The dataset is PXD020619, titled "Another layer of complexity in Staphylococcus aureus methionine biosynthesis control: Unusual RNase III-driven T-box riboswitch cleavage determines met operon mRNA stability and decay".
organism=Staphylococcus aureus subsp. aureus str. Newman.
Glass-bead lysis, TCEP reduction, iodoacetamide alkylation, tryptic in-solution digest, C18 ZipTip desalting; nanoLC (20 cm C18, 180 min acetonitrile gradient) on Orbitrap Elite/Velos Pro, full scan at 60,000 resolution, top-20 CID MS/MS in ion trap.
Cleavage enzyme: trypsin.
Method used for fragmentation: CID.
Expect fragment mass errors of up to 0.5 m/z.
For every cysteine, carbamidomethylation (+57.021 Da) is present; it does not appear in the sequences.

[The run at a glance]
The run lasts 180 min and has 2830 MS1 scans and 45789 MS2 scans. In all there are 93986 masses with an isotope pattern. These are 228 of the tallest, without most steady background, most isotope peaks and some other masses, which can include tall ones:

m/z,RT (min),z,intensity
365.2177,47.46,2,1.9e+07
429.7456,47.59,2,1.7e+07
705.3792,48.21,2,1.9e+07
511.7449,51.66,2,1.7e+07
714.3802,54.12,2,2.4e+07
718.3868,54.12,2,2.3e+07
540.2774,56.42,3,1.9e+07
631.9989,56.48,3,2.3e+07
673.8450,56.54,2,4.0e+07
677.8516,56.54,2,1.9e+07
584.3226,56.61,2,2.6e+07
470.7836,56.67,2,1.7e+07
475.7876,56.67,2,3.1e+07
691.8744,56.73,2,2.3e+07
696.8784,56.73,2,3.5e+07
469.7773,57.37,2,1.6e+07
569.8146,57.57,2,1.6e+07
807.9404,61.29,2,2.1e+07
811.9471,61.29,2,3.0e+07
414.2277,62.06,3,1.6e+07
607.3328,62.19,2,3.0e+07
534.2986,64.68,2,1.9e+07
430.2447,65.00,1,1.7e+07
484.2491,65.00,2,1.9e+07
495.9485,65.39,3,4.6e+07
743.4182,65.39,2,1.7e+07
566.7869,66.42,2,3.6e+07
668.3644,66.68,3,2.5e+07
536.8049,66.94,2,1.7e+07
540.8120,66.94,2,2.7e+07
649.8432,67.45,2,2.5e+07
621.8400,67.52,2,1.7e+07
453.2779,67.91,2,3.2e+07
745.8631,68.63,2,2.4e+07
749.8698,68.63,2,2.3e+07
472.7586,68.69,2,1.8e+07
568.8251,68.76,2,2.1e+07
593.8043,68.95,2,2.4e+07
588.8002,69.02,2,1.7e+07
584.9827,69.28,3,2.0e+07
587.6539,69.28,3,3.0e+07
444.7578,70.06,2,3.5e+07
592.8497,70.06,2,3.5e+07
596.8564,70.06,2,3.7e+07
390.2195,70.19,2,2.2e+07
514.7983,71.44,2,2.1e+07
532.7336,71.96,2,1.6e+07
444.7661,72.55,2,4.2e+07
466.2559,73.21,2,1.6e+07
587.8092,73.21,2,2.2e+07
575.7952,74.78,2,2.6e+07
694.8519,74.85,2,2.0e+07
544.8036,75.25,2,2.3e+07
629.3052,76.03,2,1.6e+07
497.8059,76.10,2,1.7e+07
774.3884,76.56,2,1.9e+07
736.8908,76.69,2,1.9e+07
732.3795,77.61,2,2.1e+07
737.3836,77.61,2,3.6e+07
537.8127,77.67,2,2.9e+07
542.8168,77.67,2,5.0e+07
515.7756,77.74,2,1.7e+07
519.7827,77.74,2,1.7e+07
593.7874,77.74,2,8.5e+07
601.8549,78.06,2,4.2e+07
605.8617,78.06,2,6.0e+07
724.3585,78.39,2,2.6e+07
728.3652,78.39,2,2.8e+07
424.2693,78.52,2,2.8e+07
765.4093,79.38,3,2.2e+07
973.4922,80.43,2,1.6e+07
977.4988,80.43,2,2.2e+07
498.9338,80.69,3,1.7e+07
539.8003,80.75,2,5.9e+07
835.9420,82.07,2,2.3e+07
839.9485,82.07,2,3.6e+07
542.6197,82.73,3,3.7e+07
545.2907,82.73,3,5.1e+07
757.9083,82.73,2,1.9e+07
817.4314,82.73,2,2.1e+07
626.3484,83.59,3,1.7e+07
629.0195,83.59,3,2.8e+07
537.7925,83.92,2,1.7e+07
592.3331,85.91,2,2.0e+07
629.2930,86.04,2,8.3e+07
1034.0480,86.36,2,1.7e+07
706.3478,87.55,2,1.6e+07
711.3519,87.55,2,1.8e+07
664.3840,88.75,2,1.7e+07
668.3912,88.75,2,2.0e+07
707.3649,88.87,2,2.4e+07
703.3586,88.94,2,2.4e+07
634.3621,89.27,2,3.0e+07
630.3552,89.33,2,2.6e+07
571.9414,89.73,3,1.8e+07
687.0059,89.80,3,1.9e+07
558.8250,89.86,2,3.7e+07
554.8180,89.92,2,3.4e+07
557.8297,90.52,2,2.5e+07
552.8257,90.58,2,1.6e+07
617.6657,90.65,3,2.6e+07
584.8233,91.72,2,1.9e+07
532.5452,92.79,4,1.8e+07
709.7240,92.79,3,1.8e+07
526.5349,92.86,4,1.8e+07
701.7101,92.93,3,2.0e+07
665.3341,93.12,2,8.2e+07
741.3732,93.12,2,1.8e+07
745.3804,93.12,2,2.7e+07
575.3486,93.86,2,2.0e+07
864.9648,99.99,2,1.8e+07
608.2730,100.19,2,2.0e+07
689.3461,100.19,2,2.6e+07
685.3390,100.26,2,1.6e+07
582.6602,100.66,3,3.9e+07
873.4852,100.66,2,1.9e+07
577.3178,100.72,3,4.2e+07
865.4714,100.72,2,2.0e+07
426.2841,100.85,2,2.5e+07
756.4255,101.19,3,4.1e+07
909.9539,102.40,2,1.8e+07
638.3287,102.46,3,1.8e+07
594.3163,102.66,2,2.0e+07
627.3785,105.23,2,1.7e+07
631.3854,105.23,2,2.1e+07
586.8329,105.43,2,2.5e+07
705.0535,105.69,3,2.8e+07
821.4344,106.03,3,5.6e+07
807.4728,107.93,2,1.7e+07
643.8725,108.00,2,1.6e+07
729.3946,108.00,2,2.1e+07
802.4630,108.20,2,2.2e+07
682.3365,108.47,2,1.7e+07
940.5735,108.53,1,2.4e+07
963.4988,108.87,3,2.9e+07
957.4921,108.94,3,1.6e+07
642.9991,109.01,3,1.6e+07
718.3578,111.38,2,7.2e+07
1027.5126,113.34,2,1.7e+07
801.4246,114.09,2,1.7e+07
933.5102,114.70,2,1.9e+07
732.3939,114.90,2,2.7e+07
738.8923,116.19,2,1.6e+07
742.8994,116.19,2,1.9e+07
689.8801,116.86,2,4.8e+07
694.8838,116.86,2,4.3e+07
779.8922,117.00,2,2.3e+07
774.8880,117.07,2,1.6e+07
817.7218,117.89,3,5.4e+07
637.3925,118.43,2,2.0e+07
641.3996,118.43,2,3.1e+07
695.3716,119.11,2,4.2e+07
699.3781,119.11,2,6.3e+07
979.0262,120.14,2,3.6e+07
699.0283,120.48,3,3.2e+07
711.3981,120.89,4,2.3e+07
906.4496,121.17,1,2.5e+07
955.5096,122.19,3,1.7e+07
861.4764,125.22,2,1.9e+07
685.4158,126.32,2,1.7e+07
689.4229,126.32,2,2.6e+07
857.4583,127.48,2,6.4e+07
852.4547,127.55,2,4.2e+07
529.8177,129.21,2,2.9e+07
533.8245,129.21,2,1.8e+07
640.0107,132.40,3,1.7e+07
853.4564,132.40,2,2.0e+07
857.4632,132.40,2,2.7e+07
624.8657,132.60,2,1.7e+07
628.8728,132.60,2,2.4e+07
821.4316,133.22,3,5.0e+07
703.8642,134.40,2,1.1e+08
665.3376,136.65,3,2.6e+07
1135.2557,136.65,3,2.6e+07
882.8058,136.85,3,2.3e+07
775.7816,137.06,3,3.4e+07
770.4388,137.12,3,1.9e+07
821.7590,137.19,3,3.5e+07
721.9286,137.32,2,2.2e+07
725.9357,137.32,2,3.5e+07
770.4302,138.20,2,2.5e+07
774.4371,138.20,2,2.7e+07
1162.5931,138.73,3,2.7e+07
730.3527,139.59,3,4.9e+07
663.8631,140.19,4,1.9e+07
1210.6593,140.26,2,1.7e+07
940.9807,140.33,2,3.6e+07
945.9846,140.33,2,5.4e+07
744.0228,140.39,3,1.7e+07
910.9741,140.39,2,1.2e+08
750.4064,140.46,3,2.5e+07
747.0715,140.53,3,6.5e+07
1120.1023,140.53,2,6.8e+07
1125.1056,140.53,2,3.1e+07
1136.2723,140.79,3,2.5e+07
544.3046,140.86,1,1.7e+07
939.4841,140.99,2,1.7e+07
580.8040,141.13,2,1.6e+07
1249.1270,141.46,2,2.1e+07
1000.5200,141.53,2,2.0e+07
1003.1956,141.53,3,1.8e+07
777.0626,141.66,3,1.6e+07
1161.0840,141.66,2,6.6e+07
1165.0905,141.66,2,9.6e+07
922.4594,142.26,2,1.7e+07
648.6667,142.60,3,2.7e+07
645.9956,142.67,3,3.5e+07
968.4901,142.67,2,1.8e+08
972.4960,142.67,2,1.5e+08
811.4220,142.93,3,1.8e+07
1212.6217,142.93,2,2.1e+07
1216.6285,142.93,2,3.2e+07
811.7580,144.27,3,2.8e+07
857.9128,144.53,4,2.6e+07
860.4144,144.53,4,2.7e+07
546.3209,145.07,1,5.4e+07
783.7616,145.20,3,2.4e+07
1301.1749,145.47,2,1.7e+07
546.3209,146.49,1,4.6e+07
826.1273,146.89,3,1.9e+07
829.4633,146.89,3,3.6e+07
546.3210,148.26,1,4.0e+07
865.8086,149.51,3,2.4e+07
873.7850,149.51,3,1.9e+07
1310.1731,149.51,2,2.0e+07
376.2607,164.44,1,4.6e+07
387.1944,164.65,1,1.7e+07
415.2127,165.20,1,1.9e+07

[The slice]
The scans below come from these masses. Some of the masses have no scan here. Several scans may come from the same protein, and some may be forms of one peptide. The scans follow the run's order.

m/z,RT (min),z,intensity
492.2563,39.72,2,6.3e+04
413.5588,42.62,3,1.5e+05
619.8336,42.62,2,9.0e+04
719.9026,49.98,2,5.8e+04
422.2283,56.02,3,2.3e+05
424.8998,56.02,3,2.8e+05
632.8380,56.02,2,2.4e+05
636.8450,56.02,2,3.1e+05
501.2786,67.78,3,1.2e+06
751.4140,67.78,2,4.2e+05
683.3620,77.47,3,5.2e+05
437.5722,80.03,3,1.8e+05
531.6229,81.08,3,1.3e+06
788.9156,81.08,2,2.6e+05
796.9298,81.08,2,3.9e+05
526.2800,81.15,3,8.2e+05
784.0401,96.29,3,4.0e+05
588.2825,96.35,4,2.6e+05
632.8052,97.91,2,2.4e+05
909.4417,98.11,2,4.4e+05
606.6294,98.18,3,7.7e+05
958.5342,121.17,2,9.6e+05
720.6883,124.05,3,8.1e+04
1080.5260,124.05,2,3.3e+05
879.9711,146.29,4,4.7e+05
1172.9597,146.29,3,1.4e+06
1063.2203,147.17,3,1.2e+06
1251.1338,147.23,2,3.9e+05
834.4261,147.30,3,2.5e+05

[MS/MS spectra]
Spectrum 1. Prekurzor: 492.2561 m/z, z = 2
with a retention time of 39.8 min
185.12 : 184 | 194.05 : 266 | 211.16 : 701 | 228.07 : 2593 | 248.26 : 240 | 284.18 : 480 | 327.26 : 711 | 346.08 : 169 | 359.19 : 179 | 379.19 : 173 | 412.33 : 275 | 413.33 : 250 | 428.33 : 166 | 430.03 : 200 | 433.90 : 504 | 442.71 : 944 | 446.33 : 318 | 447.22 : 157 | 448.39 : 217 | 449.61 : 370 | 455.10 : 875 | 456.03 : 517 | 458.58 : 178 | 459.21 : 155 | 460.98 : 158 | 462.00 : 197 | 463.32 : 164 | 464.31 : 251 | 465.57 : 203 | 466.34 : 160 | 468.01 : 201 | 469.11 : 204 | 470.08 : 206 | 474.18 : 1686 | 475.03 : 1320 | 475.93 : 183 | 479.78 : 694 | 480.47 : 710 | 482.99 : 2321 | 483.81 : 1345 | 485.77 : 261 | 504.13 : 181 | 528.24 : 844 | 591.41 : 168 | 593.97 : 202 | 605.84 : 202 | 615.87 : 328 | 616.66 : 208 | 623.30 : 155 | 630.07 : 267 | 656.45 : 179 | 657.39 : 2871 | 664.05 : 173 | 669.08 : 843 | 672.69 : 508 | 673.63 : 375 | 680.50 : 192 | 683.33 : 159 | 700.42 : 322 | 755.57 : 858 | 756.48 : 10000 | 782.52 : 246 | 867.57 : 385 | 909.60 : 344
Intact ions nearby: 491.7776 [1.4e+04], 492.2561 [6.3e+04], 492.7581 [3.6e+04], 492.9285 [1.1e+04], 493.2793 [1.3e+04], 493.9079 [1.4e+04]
Putative peptide: VQVEDEVR[Label:13C(6)15N(4)] (confidence 99%)
Source protein: DNA topoisomerase 4 subunit B (parE, P0C1S7)
Fragment matches: 211.16 (b2-NH3); 228.07 (b2); 284.18 (y2); 327.26 (b3); 442.71 (y7(2+)); 482.99 (parent-H2O(2+)); 528.24 (y4); 657.39 (y5); 700.42 (b6); 756.48 (y6)

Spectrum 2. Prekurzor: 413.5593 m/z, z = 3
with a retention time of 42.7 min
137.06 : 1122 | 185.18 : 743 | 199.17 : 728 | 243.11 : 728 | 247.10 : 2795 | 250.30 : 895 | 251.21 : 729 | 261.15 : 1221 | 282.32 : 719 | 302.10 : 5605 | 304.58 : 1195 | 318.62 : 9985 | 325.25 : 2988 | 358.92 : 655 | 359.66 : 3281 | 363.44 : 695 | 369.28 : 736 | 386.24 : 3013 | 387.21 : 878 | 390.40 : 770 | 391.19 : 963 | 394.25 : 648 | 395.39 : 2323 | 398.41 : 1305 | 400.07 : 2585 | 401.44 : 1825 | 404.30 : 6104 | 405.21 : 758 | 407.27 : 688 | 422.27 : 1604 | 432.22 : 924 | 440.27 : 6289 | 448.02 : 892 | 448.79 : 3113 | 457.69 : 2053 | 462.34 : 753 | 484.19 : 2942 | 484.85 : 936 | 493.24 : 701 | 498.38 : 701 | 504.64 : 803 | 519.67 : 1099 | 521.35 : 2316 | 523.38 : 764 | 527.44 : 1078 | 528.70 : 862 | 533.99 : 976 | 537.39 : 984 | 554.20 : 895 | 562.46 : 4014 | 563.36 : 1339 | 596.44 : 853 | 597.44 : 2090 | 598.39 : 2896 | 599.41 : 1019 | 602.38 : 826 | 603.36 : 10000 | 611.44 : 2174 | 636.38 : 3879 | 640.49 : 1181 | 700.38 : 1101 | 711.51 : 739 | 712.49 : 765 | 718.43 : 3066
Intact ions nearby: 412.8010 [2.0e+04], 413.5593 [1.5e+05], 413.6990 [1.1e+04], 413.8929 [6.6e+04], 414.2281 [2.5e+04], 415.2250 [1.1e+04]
Putative peptide: LK[Label:13C(6)15N(2)]GDVDYDAVK[Label:13C(6)15N(2)] (confidence 99%)
Source protein: Bifunctional protein FolD (folD, A6QFS2)
Fragment matches: 250.30 (b2); 261.15 (b5(2+)); 302.10 (y5(2+)); 318.62 (b6(2+)); 325.25 (y3); 359.66 (y6(2+)); 391.19 (b7-H2O(2+)); 394.25 (a4); 404.30 (b4-H2O); 422.27 (b4); 440.27 (y4); 448.79 (b8-H2O(2+)); 457.69 (b8(2+) or y8-H2O(2+)); 493.24 (b9(2+)); 521.35 (b5); 533.99 (b10-H2O(2+)); 603.36 (y5); 636.38 (b6); 718.43 (y6)

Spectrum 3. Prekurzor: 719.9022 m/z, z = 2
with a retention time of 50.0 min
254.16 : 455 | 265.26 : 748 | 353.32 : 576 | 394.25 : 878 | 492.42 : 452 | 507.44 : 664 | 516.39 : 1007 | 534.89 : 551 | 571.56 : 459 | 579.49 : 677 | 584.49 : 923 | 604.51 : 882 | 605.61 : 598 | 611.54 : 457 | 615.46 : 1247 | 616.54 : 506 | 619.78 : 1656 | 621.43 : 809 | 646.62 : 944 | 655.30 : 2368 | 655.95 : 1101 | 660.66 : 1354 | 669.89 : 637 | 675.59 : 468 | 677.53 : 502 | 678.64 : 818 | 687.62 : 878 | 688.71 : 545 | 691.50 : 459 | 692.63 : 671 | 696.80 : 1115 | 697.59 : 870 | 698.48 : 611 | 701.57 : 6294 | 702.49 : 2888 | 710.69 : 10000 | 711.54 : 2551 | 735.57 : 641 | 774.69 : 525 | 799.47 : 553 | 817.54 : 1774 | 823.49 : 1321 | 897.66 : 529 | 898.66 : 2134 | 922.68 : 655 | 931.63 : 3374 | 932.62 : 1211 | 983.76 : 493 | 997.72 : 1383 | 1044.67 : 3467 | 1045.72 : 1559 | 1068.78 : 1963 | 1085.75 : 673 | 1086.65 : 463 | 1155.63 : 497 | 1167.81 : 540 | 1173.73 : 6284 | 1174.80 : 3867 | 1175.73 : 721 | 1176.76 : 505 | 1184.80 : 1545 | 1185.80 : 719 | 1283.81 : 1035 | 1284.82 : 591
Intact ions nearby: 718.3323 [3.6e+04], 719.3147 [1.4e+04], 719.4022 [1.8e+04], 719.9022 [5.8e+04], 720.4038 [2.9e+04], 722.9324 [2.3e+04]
Putative peptide: SLAVAVYNHYK[Label:13C(6)15N(2)]R[Label:13C(6)15N(4)] (confidence 99%)
Source protein: ATP-dependent Clp protease ATP-binding subunit ClpX (clpX, A6QHK8)
Fragment matches: 254.16 (b3-H2O); 353.32 (b4-H2O); 534.89 (y8(2+)); 584.49 (y9(2+)); 604.51 (y4-NH3); 621.43 (y4); 710.69 (parent-H2O(2+)); 735.57 (y5); 898.66 (y6); 997.72 (y7); 1068.78 (y8); 1167.81 (y9)

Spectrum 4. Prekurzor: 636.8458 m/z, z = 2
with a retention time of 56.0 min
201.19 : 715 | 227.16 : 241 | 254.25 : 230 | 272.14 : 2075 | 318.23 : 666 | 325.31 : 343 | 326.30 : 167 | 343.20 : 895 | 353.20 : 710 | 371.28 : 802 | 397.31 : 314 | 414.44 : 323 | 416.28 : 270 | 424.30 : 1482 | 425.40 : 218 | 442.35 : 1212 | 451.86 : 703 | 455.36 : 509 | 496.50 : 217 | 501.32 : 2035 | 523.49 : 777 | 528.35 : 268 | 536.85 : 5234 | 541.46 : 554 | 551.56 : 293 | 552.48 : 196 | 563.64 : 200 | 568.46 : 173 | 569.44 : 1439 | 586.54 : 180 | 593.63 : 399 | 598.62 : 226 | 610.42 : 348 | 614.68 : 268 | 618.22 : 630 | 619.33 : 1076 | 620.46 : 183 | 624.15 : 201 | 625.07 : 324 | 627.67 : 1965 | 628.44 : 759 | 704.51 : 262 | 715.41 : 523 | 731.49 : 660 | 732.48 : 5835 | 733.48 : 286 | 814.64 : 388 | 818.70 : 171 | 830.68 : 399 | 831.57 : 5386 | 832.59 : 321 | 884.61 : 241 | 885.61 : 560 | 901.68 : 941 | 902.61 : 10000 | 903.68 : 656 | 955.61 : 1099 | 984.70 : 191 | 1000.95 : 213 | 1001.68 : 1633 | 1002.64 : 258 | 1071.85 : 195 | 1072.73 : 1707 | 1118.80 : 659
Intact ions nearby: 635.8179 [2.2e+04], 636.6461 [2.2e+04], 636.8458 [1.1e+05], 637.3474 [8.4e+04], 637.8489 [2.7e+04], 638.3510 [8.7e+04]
Against scan 3, this peptide measures about 166.11 Da lighter. Shifted by that mass: that scan's y4 to 455.36 (y3 here), y5 to 569.44 (y4 here), y6 to 732.48 (y5 here), y7 to 831.57 (y6 here), y8 to 902.61 (y7 here).
Putative peptide: SLAVAVYNHYK[Label:13C(6)15N(2)] (confidence 99%)
Source protein: ATP-dependent Clp protease ATP-binding subunit ClpX (clpX, A6QHK8)
Fragment matches: 201.19 (b2); 254.25 (b3-H2O); 272.14 (b3); 318.23 (y2); 343.20 (a4); 371.28 (b4); 414.44 (a5); 416.28 (y6(2+)); 424.30 (b5-H2O); 425.40 (b5-H2O M+1); 442.35 (b5); 451.86 (y7(2+)); 455.36 (y3); 501.32 (y8(2+)); 523.49 (b6-H2O); 536.85 (y9(2+)); 541.46 (b6); 569.44 (y4); 593.63 (y10(2+)); 627.67 (parent-H2O(2+)); 704.51 (b7); 715.41 (y5-NH3); 732.48 (y5); 733.48 (y5 M+1); 831.57 (y6); 832.59 (y6 M+1); 884.61 (y7-H2O); 885.61 (y7-NH3); 902.61 (y7); 903.68 (y7 M+1); 955.61 (b9); 1001.68 (y8); 1002.64 (y8 M+1); 1072.73 (y9); 1118.80 (b10)

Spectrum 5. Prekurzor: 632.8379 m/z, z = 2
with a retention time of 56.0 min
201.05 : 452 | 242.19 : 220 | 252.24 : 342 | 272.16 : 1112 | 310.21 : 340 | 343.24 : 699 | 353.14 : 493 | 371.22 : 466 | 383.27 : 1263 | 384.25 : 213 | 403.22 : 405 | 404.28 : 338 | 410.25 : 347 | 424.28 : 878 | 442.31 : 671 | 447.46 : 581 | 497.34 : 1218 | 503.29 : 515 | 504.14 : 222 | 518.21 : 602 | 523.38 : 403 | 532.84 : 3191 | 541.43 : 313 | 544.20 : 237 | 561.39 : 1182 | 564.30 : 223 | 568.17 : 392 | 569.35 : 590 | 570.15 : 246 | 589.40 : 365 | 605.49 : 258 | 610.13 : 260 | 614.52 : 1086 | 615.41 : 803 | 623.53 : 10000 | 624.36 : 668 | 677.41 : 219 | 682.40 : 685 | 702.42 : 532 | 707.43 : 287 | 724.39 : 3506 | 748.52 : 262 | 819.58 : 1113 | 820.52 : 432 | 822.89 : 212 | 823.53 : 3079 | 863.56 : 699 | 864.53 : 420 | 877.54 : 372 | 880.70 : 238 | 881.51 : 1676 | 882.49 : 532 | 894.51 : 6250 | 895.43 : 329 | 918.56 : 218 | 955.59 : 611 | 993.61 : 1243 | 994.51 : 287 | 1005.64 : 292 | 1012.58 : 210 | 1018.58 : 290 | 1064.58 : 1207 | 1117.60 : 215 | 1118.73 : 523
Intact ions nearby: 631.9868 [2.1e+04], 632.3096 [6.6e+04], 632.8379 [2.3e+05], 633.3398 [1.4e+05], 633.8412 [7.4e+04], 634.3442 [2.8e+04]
Relative to scan 4, this peptide measures about 8.02 Da lighter. The peaks in common include that scan's b3, b4, b5, b6, b9 and b10. Moved by the same mass: that scan's y2 to 310.21, y4 to 561.39, y5 to 724.39, y6 to 823.53, y7 to 894.51.
Putative peptide: SLAVAVYNHYK (confidence 99%)
Source protein: ATP-dependent Clp protease ATP-binding subunit ClpX (clpX, A6QHK8)
Fragment matches: 272.16 (b3); 310.21 (y2); 343.24 (a4); 371.22 (b4); 424.28 (b5-H2O); 442.31 (b5); 497.34 (y8(2+)); 523.38 (b6-H2O); 532.84 (y9(2+)); 541.43 (b6); 561.39 (y4); 589.40 (y10(2+)); 623.53 (parent-H2O(2+)); 707.43 (y5-NH3); 724.39 (y5); 823.53 (y6); 877.54 (y7-NH3); 894.51 (y7); 895.43 (y7 M+1); 955.59 (b9); 993.61 (y8); 994.51 (y8 M+1); 1064.58 (y9); 1118.73 (b10)

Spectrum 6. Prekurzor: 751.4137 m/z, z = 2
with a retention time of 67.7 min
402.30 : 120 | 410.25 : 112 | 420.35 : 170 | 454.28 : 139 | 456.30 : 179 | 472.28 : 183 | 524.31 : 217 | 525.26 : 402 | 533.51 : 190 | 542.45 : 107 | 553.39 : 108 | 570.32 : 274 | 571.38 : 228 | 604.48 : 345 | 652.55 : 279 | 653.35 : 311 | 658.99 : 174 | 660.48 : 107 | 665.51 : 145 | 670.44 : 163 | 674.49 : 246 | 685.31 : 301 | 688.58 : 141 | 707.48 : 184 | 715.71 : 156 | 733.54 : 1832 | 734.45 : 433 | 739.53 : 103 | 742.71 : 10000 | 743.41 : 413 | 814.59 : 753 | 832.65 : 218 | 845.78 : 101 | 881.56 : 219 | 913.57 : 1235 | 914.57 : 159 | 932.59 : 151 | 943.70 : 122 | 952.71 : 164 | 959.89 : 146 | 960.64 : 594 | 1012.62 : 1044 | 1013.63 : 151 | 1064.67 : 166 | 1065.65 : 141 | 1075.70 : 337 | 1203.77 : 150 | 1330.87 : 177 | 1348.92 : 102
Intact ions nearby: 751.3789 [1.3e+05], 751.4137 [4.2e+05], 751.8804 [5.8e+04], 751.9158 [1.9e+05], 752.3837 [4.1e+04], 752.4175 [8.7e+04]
Putative peptide: QGLQDQVEALK[Label:13C(6)15N(2)]EK[Label:13C(6)15N(2)] (confidence 99%)
Source protein: Bifunctional protein FolD (folD, A6QFS2)
Fragment matches: 524.31 (b5-H2O); 525.26 (b5-NH3); 604.48 (y5); 653.35 (b6-NH3); 670.44 (b6); 674.49 (b12(2+)); 733.54 (y6); 734.45 (y6 M+1); 742.71 (parent-H2O(2+)); 814.59 (y7-H2O); 832.65 (y7); 881.56 (b8-NH3); 960.64 (y8); 1075.70 (y9)

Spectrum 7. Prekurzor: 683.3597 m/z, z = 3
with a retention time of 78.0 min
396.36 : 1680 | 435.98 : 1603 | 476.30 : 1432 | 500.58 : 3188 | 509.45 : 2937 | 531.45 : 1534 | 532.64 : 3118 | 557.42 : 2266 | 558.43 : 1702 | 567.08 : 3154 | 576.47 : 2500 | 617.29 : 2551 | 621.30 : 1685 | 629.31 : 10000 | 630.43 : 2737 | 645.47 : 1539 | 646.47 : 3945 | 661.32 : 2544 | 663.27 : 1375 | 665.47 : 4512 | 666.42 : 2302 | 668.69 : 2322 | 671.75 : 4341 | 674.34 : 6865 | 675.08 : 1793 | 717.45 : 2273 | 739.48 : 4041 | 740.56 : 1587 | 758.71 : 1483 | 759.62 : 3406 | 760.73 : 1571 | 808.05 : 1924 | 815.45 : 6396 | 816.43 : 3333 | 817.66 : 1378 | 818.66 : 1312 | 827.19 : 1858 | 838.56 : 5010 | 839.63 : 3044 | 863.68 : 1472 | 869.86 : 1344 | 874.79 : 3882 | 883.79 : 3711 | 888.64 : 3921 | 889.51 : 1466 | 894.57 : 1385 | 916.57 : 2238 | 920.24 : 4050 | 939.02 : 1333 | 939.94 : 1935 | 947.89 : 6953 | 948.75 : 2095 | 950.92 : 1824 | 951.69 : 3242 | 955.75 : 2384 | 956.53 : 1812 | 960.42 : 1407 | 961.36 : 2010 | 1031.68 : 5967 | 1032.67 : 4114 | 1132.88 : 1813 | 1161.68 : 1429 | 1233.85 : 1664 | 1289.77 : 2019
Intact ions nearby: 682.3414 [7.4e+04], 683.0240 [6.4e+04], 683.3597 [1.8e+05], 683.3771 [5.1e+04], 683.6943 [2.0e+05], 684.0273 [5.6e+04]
Putative peptide: R[Label:13C(6)15N(4)]VEYAWTDEELNK[Label:13C(6)15N(2)]LQK[Label:13C(6)15N(2)] (confidence 99%)
Source protein: DNA topoisomerase 4 subunit B (parE, P0C1S7)
Fragment matches: 396.36 (y3); 509.45 (y8(2+)); 532.64 (y4); 567.08 (y9(2+)); 617.29 (y10(2+)); 629.31 (b5); 630.43 (b5 M+1); 645.47 (b10(2+)); 646.47 (y5); 759.62 (y6); 760.73 (y6 M+1); 815.45 (b6); 816.43 (b6 M+1); 827.19 (b13(2+)); 883.79 (b14(2+)); 888.64 (y7); 889.51 (y7 M+1); 916.57 (b7); 947.89 (b15(2+)); 1031.68 (b8); 1032.67 (b8 M+1); 1233.85 (y10); 1289.77 (b10)

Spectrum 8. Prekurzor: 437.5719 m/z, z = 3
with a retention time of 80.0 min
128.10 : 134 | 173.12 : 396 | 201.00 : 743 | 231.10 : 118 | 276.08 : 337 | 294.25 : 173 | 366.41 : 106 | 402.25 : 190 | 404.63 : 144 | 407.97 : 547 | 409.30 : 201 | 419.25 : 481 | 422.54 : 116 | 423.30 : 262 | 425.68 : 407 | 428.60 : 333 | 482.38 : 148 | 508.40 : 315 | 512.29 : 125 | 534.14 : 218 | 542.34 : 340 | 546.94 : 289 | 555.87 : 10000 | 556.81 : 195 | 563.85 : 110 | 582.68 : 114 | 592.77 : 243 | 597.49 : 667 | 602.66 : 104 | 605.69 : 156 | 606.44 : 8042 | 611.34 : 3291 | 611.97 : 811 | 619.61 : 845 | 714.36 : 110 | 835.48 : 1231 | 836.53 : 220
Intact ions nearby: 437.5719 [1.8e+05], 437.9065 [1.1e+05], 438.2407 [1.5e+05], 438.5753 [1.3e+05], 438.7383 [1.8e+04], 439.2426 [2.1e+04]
Putative peptide: VTFKPDDTIFK (confidence 99%)
Source protein: DNA topoisomerase 4 subunit B (parE, P0C1S7)
Fragment matches: 173.12 (a2); 201.00 (b2); 409.30 (y7-H2O(2+)); 508.40 (y4); 546.94 (y9-H2O(2+)); 555.87 (y9(2+)); 597.49 (y10-H2O(2+)); 606.44 (y10(2+)); 835.48 (y7); 836.53 (y7 M+1)

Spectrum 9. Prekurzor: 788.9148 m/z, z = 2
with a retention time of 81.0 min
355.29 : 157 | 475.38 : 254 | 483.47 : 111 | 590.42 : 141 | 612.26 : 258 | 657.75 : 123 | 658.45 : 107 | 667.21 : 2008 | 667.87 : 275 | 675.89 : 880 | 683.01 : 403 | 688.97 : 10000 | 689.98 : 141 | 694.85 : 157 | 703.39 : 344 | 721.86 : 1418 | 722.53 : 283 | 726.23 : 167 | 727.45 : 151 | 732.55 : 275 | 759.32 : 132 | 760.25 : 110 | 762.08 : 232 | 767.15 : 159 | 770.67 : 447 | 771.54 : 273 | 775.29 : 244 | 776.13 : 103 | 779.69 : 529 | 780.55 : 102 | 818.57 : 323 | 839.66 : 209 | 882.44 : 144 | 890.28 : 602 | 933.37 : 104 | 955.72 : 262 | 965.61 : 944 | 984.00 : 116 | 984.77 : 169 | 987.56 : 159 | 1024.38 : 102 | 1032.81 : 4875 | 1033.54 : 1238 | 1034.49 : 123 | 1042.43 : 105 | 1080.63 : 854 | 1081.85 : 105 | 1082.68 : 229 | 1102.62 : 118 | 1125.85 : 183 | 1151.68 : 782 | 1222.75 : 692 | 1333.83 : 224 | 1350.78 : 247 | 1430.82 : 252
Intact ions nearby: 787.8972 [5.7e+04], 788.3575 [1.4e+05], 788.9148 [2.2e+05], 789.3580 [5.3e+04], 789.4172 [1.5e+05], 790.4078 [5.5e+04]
Putative peptide: LIQAADFDIDKAEK (confidence 99%)
Source protein: ATP-dependent Clp protease ATP-binding subunit ClpX (clpX, A6QHK8)
Fragment matches: 475.38 (y4); 590.42 (y5); 667.21 (y12-H2O(2+)); 675.89 (y12(2+)); 703.39 (y6); 732.55 (y13(2+)); 818.57 (y7); 965.61 (y8); 1080.63 (y9); 1102.62 (b10); 1151.68 (y10); 1222.75 (y11); 1333.83 (y12-NH3); 1350.78 (y12); 1430.82 (b13)

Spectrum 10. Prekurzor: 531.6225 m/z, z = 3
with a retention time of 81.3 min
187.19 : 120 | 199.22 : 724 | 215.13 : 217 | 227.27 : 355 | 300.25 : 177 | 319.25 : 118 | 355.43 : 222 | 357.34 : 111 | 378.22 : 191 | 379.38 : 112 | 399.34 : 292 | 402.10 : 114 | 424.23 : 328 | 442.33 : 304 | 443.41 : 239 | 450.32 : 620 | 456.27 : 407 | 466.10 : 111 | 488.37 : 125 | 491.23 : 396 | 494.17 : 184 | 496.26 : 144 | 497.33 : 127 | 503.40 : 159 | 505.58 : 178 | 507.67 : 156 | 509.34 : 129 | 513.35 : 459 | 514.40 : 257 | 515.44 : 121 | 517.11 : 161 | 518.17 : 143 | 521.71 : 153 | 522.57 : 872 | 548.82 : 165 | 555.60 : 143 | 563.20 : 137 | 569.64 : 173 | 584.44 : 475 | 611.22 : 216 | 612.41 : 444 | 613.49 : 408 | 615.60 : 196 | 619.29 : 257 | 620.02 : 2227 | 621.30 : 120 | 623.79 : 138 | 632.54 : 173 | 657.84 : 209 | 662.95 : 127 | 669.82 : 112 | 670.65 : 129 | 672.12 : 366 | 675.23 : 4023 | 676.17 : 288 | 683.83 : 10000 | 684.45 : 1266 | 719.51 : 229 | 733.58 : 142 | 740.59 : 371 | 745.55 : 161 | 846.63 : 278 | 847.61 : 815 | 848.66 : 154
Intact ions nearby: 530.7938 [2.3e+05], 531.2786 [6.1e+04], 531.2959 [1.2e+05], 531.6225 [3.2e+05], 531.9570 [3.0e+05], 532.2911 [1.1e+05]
Relative to scan 9, this peptide measures about 16.03 Da heavier. Shifted by that mass, divided by the ion's charge: that scan's y6 to 719.51, y12(2+) to 683.83, y13(2+) to 740.59.
Putative peptide: LIQAADFDIDK[Label:13C(6)15N(2)]AEK[Label:13C(6)15N(2)] (confidence 99%)
Source protein: ATP-dependent Clp protease ATP-binding subunit ClpX (clpX, A6QHK8)
Fragment matches: 199.22 (a2); 227.27 (b2); 612.41 (b6); 620.02 (y11(2+) or b11(2+)); 683.83 (y12(2+)); 719.51 (y6); 740.59 (y13(2+))

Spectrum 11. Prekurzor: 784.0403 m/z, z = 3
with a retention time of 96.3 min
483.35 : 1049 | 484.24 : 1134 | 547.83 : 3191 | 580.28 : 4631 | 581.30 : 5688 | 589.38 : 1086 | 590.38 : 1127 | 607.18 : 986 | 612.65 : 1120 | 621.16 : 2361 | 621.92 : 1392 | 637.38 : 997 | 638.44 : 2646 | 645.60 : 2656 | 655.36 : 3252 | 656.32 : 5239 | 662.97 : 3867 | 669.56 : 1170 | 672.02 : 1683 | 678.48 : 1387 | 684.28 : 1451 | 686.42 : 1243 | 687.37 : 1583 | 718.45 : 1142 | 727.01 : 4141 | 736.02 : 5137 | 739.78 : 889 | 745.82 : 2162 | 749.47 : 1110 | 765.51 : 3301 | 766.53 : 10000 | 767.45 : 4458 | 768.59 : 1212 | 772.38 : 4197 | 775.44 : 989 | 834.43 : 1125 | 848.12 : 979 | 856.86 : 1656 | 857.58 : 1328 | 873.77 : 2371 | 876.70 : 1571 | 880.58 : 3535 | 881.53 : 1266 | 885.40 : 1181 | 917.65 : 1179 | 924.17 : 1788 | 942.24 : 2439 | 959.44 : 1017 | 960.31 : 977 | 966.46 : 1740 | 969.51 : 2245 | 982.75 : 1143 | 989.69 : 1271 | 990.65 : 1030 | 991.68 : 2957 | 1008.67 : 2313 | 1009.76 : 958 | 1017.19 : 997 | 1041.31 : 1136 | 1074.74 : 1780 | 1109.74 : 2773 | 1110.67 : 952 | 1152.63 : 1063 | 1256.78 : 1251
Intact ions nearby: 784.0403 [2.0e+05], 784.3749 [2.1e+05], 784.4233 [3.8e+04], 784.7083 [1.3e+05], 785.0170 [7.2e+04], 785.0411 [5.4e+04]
Putative peptide: DSDDATHSHQFTQIEGLVVDK[Label:13C(6)15N(2)] (confidence 99%)
Source protein: Phenylalanine--tRNA ligase alpha subunit (pheS, A6QG39)
Fragment matches: 547.83 (b10(2+)); 581.30 (y5); 638.44 (y6); 662.97 (b12-H2O(2+)); 672.02 (b12(2+)); 736.02 (b13(2+)); 749.47 (y7-H2O); 767.45 (y7); 768.59 (y7 M+1); 856.86 (b15(2+)); 873.77 (y15(2+)); 880.58 (y8); 881.53 (y8 M+1); 885.40 (b16(2+)); 924.17 (y16(2+)); 942.24 (b17(2+)); 966.46 (b9); 1008.67 (y9); 1009.76 (y9 M+1); 1017.19 (y18(2+)); 1041.31 (b19(2+)); 1074.74 (y19(2+)); 1109.74 (y10); 1110.67 (y10 M+1); 1256.78 (y11)

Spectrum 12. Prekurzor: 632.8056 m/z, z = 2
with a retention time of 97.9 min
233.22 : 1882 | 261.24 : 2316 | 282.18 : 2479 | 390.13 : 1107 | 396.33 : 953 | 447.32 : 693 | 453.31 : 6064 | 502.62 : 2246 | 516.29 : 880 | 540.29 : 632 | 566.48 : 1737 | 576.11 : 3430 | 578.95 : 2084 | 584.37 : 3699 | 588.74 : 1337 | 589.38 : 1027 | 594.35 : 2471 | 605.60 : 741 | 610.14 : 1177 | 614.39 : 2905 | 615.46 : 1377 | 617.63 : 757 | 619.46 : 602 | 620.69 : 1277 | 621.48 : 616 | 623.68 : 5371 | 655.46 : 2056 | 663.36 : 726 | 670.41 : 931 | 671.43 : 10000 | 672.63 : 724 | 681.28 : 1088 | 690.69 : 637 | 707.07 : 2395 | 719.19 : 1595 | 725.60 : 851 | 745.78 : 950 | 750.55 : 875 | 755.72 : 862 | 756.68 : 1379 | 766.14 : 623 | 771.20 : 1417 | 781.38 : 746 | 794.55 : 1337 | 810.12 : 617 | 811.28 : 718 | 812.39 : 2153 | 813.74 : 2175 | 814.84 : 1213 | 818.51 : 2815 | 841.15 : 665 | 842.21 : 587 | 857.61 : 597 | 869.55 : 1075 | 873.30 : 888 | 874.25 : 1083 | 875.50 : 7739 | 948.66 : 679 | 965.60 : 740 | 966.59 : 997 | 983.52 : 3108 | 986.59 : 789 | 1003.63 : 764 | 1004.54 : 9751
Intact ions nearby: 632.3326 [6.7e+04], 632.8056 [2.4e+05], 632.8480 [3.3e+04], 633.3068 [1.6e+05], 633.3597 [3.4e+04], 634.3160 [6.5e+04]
Putative peptide: LFEGFSMGNPR[Label:13C(6)15N(4)] (confidence 99%)
Source protein: Uncharacterized protein (NWMN_0842, A0A0H3K7S4)
Fragment matches: 233.22 (a2); 261.24 (b2); 282.18 (y2); 390.13 (b3); 396.33 (y3); 447.32 (b4); 453.31 (y4); 584.37 (y5); 594.35 (b5); 623.68 (parent-H2O(2+)); 663.36 (b6-H2O); 671.43 (y6); 681.28 (b6); 812.39 (b7); 818.51 (y7); 857.61 (y8-H2O); 869.55 (b8); 875.50 (y8); 965.60 (b9-H2O); 983.52 (b9); 986.59 (y9-H2O); 1004.54 (y9)

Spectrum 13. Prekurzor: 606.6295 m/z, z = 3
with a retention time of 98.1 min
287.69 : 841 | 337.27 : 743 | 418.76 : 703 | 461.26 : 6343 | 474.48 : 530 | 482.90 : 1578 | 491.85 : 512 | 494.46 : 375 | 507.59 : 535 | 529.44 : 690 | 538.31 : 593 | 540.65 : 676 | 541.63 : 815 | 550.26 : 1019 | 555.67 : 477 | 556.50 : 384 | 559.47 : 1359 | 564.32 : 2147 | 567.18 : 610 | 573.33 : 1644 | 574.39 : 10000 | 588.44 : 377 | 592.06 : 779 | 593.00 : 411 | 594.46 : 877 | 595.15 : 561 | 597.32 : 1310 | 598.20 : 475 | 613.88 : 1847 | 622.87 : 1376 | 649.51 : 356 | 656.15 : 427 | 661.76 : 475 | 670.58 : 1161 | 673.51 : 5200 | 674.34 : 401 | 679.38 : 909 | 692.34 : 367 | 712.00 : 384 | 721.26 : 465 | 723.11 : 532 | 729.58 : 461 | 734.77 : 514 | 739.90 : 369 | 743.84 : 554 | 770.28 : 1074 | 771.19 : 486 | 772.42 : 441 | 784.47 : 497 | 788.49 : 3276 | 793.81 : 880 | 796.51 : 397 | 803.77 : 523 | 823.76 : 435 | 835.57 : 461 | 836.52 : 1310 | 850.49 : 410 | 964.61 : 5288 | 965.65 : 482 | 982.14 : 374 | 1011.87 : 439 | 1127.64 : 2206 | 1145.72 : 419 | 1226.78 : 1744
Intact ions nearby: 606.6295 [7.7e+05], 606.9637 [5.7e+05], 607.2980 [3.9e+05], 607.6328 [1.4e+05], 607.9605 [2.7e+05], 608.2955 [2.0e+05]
Putative peptide: EIMDHLNEYVIGQEK (confidence 99%)
Source protein: ATP-dependent Clp protease ATP-binding subunit ClpX (clpX, A6QHK8)
Fragment matches: 287.69 (y5(2+)); 337.27 (y6(2+)); 461.26 (y4); 491.85 (b8(2+)); 564.32 (b9-H2O(2+)); 573.33 (b9(2+)); 574.39 (y5); 613.88 (b10-H2O(2+)); 622.87 (b10(2+)); 670.58 (b11-H2O(2+)); 673.51 (y6); 674.34 (y6 M+1); 679.38 (b11(2+)); 723.11 (y12(2+)); 788.49 (y13(2+)); 836.52 (y7 or b14(2+)); 1127.64 (b9-H2O); 1145.72 (b9)

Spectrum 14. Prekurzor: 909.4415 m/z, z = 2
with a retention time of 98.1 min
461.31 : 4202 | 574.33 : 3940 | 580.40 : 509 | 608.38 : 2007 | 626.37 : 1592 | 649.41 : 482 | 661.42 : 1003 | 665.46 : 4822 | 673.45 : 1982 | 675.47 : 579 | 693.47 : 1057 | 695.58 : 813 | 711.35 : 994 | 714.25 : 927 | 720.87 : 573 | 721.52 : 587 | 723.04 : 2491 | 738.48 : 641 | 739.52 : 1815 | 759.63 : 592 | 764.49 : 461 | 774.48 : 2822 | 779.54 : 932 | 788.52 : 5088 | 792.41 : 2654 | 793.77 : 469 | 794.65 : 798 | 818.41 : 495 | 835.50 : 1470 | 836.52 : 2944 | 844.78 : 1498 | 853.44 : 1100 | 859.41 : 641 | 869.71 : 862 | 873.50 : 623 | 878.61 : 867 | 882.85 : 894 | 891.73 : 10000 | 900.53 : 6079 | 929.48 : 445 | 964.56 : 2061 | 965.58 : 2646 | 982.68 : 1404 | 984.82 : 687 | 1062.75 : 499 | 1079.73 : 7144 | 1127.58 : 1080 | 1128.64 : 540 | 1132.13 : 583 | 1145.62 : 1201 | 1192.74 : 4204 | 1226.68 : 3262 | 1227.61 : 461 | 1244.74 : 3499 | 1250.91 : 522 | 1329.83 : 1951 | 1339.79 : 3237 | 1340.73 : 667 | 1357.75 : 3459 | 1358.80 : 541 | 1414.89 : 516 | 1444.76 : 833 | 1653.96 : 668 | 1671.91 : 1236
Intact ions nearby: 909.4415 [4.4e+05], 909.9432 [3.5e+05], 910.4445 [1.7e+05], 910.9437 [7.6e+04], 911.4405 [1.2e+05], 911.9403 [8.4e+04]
The same neutral mass as scan 13, in a different charge state and at about the same time. The peaks in common include scan 13's b9, y4, y5, y6, y12(2+) and y13(2+).
Putative peptide: EIMDHLNEYVIGQEK (confidence 99%)
Source protein: ATP-dependent Clp protease ATP-binding subunit ClpX (clpX, A6QHK8)
Fragment matches: 461.31 (y4); 574.33 (y5); 608.38 (b5-H2O); 626.37 (b5); 665.46 (y11(2+)); 673.45 (y6); 721.52 (b6-H2O); 723.04 (y12(2+)); 739.52 (b6); 779.54 (y13-H2O(2+)); 788.52 (y13(2+)); 818.41 (y7-H2O); 835.50 (b7-H2O); 836.52 (y7); 853.44 (b7); 900.53 (parent-H2O(2+)); 964.56 (b8-H2O); 965.58 (y8); 982.68 (b8); 1062.75 (y9-NH3); 1079.73 (y9); 1127.58 (b9-H2O); 1145.62 (b9); 1192.74 (y10); 1226.68 (b10-H2O); 1244.74 (b10); 1329.83 (y11); 1339.79 (b11-H2O); 1357.75 (b11); 1358.80 (b11 M+1); 1414.89 (b12); 1444.76 (y12); 1653.96 (b14-H2O); 1671.91 (b14)

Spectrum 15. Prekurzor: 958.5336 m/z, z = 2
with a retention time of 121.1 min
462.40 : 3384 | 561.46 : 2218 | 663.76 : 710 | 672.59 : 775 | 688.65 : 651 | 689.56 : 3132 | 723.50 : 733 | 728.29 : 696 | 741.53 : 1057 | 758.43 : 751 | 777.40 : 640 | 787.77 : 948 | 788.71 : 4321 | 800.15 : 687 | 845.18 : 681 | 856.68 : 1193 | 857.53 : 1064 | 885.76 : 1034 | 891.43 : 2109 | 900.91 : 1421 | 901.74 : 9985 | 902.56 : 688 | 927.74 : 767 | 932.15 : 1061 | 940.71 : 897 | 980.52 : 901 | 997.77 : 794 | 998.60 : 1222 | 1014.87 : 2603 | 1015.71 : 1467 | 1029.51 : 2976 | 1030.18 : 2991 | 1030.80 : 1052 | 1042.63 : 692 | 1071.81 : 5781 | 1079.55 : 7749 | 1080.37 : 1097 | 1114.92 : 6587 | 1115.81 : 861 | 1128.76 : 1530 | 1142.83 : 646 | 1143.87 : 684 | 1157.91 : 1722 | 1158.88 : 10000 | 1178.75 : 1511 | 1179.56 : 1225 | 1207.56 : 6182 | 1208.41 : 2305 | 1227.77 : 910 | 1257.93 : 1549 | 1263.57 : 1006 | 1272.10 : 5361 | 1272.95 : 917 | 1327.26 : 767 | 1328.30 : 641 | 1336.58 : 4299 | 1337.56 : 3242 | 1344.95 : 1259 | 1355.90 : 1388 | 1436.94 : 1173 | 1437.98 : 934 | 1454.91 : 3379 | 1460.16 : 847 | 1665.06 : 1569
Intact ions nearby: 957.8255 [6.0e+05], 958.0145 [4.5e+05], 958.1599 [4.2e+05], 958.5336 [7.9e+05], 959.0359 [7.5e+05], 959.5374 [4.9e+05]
Putative peptide: LNNDDSVSGILVQVPLPK[Label:13C(6)15N(2)] (confidence 99%)
Source protein: Bifunctional protein FolD (folD, A6QFS2)
Fragment matches: 462.40 (y4); 561.46 (y5); 672.59 (y6-NH3); 689.56 (y6); 741.53 (b7-NH3); 758.43 (b7); 788.71 (y7); 845.18 (y16(2+)); 901.74 (y8); 902.56 (b9); 997.77 (y9-NH3); 998.60 (b10-NH3); 1014.87 (y9); 1015.71 (y9 M+1); 1071.81 (y10); 1128.76 (b11); 1158.88 (y11); 1227.77 (b12); 1257.93 (y12); 1344.95 (y13); 1355.90 (b13); 1436.94 (b14-H2O); 1437.98 (b14-H2O M+1); 1454.91 (b14); 1460.16 (y14); 1665.06 (b16)

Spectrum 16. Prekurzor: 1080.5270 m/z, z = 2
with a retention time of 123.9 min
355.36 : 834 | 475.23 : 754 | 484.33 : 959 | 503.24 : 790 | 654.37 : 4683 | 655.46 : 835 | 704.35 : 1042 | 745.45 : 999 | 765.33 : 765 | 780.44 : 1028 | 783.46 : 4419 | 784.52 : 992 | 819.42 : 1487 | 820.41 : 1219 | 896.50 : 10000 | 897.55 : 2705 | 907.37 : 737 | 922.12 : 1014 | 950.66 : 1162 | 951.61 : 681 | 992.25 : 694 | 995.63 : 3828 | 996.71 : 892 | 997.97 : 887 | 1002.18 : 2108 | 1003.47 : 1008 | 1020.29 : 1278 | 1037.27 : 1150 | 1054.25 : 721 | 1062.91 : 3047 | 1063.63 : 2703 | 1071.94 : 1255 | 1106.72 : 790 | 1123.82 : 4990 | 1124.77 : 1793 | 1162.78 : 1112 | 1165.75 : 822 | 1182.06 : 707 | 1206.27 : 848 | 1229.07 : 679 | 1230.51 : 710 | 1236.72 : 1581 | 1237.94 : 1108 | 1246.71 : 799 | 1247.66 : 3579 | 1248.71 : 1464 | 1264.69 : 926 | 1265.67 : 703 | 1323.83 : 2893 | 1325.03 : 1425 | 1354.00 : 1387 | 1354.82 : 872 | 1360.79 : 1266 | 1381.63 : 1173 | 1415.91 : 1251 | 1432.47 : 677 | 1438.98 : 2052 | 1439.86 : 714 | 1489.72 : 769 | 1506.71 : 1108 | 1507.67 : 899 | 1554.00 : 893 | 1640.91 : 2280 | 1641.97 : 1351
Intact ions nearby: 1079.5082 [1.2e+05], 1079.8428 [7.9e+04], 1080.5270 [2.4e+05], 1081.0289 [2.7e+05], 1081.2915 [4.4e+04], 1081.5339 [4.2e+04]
Putative peptide: QNNYSDDSIQVLEGLEAVR[Label:13C(6)15N(4)] (confidence 99%)
Source protein: DNA topoisomerase 4 subunit B (parE, P0C1S7)
Fragment matches: 355.36 (y3); 484.33 (y4); 503.24 (b4-NH3); 654.37 (y6); 655.46 (y6 M+1); 704.35 (b6-H2O); 765.33 (y7-H2O); 783.46 (y7); 784.52 (y7 M+1); 819.42 (b7-H2O); 896.50 (y8); 897.55 (y8 M+1); 907.37 (b8-NH3); 950.66 (y17-H2O(2+)); 995.63 (y9); 996.71 (y9 M+1); 1037.27 (b9); 1106.72 (y10-NH3); 1123.82 (y10); 1124.77 (y10 M+1); 1165.75 (b10); 1236.72 (y11); 1246.71 (b11-H2O); 1247.66 (b11-NH3); 1248.71 (b11-NH3 M+1); 1264.69 (b11); 1265.67 (b11 M+1); 1323.83 (y12); 1325.03 (y12 M+1); 1360.79 (b12-NH3); 1438.98 (y13); 1439.86 (y13 M+1); 1489.72 (b13-NH3); 1506.71 (b13); 1507.67 (b13 M+1); 1554.00 (y14); 1640.91 (y15); 1641.97 (y15 M+1)

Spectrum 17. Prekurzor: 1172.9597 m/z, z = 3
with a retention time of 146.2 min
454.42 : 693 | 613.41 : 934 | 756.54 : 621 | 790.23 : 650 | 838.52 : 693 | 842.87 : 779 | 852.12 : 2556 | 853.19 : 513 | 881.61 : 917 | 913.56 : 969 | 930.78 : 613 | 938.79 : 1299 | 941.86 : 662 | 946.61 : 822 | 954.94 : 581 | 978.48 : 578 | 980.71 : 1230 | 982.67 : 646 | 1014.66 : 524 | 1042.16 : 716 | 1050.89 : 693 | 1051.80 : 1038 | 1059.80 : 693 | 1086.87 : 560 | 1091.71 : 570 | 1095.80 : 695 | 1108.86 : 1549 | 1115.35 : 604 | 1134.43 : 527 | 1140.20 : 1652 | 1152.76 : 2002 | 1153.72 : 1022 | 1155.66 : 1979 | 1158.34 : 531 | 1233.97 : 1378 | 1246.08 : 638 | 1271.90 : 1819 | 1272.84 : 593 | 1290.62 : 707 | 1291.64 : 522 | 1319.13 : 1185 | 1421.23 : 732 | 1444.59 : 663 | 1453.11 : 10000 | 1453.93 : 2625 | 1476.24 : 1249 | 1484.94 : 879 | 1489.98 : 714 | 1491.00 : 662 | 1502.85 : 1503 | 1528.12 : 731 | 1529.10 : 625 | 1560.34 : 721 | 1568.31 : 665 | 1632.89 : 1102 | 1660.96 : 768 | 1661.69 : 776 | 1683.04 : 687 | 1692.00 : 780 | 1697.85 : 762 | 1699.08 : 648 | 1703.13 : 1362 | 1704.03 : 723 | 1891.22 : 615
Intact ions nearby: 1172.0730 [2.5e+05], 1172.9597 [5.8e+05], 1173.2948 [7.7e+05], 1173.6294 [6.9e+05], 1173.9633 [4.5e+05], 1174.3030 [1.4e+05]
Putative peptide: TCHEILDLGIAQNIIQGLQQYQVSNIIAEVK[Label:13C(6)15N(2)] (confidence 99%)
Source protein: Uncharacterized protein (NWMN_0842, A0A0H3K7S4)
Fragment matches: 454.42 (y4); 613.41 (a5); 790.23 (b14(2+)); 881.61 (y8); 913.56 (y16(2+)); 980.71 (y9); 982.67 (b8); 1059.80 (b19(2+)); 1091.71 (y10-NH3); 1108.86 (y10); 1152.76 (b10); 1153.72 (b10 M+1); 1271.90 (y11); 1272.84 (y11 M+1); 1319.13 (b23(2+)); 1476.24 (b26(2+)); 1692.00 (b15)

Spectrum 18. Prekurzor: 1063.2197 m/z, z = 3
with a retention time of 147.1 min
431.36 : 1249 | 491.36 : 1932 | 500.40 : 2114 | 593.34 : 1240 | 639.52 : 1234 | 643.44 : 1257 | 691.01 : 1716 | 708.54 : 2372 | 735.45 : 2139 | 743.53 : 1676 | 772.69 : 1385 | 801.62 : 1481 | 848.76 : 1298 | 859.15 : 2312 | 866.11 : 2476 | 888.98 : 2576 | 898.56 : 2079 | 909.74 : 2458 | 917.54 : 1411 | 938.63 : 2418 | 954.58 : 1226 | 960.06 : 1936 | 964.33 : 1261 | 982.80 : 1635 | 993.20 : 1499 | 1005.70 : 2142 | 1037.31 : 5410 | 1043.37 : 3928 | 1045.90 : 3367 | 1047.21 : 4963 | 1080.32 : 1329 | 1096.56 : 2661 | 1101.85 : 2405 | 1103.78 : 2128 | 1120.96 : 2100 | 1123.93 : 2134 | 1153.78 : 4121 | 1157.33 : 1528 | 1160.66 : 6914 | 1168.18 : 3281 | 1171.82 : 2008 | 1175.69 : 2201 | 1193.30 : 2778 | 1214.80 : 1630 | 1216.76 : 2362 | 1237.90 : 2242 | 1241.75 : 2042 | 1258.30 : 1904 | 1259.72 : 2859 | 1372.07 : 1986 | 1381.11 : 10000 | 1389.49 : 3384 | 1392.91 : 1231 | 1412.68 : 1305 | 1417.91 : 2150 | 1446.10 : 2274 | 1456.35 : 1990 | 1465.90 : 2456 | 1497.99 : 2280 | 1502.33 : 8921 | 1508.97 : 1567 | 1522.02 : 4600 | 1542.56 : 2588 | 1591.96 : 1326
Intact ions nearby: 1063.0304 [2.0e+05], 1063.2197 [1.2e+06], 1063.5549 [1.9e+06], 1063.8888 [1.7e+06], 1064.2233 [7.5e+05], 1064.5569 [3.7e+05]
Putative peptide: TLNVPFAIADATSLTEAGYVGDDVENILLR[Label:13C(6)15N(4)] (confidence 75%); else other (confidence 25%)
Source protein: ATP-dependent Clp protease ATP-binding subunit ClpX (clpX, A6QHK8), if the peptide is right
Fragment matches: 491.36 (y8(2+)); 708.54 (y12(2+)); 743.53 (b7); 1096.56 (y9); 1153.78 (y10); 1214.80 (b12 or y23-NH3(2+)); 1381.11 (y26(2+)); 1389.49 (b27(2+)); 1446.10 (b28(2+)); 1502.33 (b29(2+))

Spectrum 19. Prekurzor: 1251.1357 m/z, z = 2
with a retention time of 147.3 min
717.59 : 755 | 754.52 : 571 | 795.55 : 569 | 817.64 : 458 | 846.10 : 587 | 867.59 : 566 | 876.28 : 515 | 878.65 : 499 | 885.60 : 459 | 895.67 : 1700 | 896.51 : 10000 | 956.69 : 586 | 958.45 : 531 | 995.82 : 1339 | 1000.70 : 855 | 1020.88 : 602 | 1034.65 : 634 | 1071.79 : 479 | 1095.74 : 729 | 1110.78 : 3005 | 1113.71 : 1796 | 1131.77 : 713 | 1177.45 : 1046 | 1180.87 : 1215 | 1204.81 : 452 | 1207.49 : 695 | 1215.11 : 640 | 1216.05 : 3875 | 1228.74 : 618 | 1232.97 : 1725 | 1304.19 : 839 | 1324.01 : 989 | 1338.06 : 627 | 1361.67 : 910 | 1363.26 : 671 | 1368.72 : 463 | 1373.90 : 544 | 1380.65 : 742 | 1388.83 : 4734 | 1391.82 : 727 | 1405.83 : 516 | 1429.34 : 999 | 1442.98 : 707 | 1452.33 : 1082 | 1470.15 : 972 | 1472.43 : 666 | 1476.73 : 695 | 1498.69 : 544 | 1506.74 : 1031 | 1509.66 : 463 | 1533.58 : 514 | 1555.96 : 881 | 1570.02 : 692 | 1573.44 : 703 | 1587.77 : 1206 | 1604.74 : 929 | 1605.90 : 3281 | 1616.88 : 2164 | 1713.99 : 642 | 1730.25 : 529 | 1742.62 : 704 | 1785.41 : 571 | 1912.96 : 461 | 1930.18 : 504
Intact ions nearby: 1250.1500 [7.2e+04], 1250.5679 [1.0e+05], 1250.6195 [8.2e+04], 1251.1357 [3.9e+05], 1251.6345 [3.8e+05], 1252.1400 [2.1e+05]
Putative peptide: SIIEESLIDIMFDVPSNENVTK[Label:13C(6)15N(2)] (confidence 90%)
Source protein: ATP-dependent Clp protease ATP-binding subunit ClpX (clpX, A6QHK8)
Fragment matches: 754.52 (b7-H2O); 867.59 (b8-H2O); 878.65 (y8-H2O); 885.60 (b8); 896.51 (y8); 995.82 (y9); 1000.70 (b9); 1095.74 (b10-H2O); 1110.78 (y10); 1113.71 (b10); 1373.90 (b12-H2O); 1388.83 (y12); 1391.82 (b12); 1506.74 (b13); 1587.77 (b14-H2O); 1605.90 (b14); 1616.88 (y14); 1912.96 (y17-NH3); 1930.18 (y17)

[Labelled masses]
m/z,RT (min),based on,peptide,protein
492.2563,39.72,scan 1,VQVEDEVR[Label:13C(6)15N(4)],parE
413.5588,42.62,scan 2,LK[Label:13C(6)15N(2)]GDVDYDAVK[Label:13C(6)15N(2)],folD
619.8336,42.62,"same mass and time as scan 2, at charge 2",LK[Label:13C(6)15N(2)]GDVDYDAVK[Label:13C(6)15N(2)],folD
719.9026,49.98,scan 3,SLAVAVYNHYK[Label:13C(6)15N(2)]R[Label:13C(6)15N(4)],clpX
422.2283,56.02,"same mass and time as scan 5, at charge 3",SLAVAVYNHYK,clpX
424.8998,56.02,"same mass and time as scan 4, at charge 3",SLAVAVYNHYK[Label:13C(6)15N(2)],clpX
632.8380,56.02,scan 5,SLAVAVYNHYK,clpX
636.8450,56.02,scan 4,SLAVAVYNHYK[Label:13C(6)15N(2)],clpX
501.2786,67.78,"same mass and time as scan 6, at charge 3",QGLQDQVEALK[Label:13C(6)15N(2)]EK[Label:13C(6)15N(2)],folD
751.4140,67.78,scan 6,QGLQDQVEALK[Label:13C(6)15N(2)]EK[Label:13C(6)15N(2)],folD
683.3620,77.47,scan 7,R[Label:13C(6)15N(4)]VEYAWTDEELNK[Label:13C(6)15N(2)]LQK[Label:13C(6)15N(2)],parE
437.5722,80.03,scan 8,VTFKPDDTIFK,parE
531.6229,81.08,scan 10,LIQAADFDIDK[Label:13C(6)15N(2)]AEK[Label:13C(6)15N(2)],clpX
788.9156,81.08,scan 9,LIQAADFDIDKAEK,clpX
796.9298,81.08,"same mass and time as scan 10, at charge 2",LIQAADFDIDK[Label:13C(6)15N(2)]AEK[Label:13C(6)15N(2)],clpX
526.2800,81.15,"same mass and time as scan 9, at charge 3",LIQAADFDIDKAEK,clpX
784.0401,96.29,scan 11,DSDDATHSHQFTQIEGLVVDK[Label:13C(6)15N(2)],pheS
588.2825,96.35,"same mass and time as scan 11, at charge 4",DSDDATHSHQFTQIEGLVVDK[Label:13C(6)15N(2)],pheS
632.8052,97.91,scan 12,LFEGFSMGNPR[Label:13C(6)15N(4)],Uncharacterized protein (A0A0H3K7S4)
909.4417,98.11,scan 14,EIMDHLNEYVIGQEK,clpX
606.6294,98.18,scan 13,EIMDHLNEYVIGQEK,clpX
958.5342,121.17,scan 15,LNNDDSVSGILVQVPLPK[Label:13C(6)15N(2)],folD
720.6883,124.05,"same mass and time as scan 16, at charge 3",QNNYSDDSIQVLEGLEAVR[Label:13C(6)15N(4)],parE
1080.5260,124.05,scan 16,QNNYSDDSIQVLEGLEAVR[Label:13C(6)15N(4)],parE
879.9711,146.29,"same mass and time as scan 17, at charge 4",TCHEILDLGIAQNIIQGLQQYQVSNIIAEVK[Label:13C(6)15N(2)],Uncharacterized protein (A0A0H3K7S4)
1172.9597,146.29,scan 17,TCHEILDLGIAQNIIQGLQQYQVSNIIAEVK[Label:13C(6)15N(2)],Uncharacterized protein (A0A0H3K7S4)
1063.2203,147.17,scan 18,TLNVPFAIADATSLTEAGYVGDDVENILLR[Label:13C(6)15N(4)] (uncertain),"clpX, if the peptide is right"
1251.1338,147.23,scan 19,SIIEESLIDIMFDVPSNENVTK[Label:13C(6)15N(2)],clpX
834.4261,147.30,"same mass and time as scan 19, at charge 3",SIIEESLIDIMFDVPSNENVTK[Label:13C(6)15N(2)],clpX

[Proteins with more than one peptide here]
- Scans 1, 7, 8 and 16: 4 peptides of DNA topoisomerase 4 subunit B (parE, P0C1S7). These scans cover residues 4-22, 168-178, 551-566 and 603-610 of its 663 residues.
- Scans 2, 6 and 15: 3 peptides of Bifunctional protein FolD (folD, A6QFS2). These scans cover residues 17-29, 85-102 and 239-249 of its 286 residues.
- Scans 3, 4, 5, 9, 10, 13, 14 and 19: 5 peptides of ATP-dependent Clp protease ATP-binding subunit ClpX (clpX, A6QHK8). These scans cover residues 66-80, 84-95, 163-176 and 368-389 of its 420 residues. Scan 18 may belong here too.
- Scans 12 and 17: 2 peptides of Uncharacterized protein (NWMN_0842, A0A0H3K7S4). These scans cover residues 81-111 and 123-133 of its 274 residues.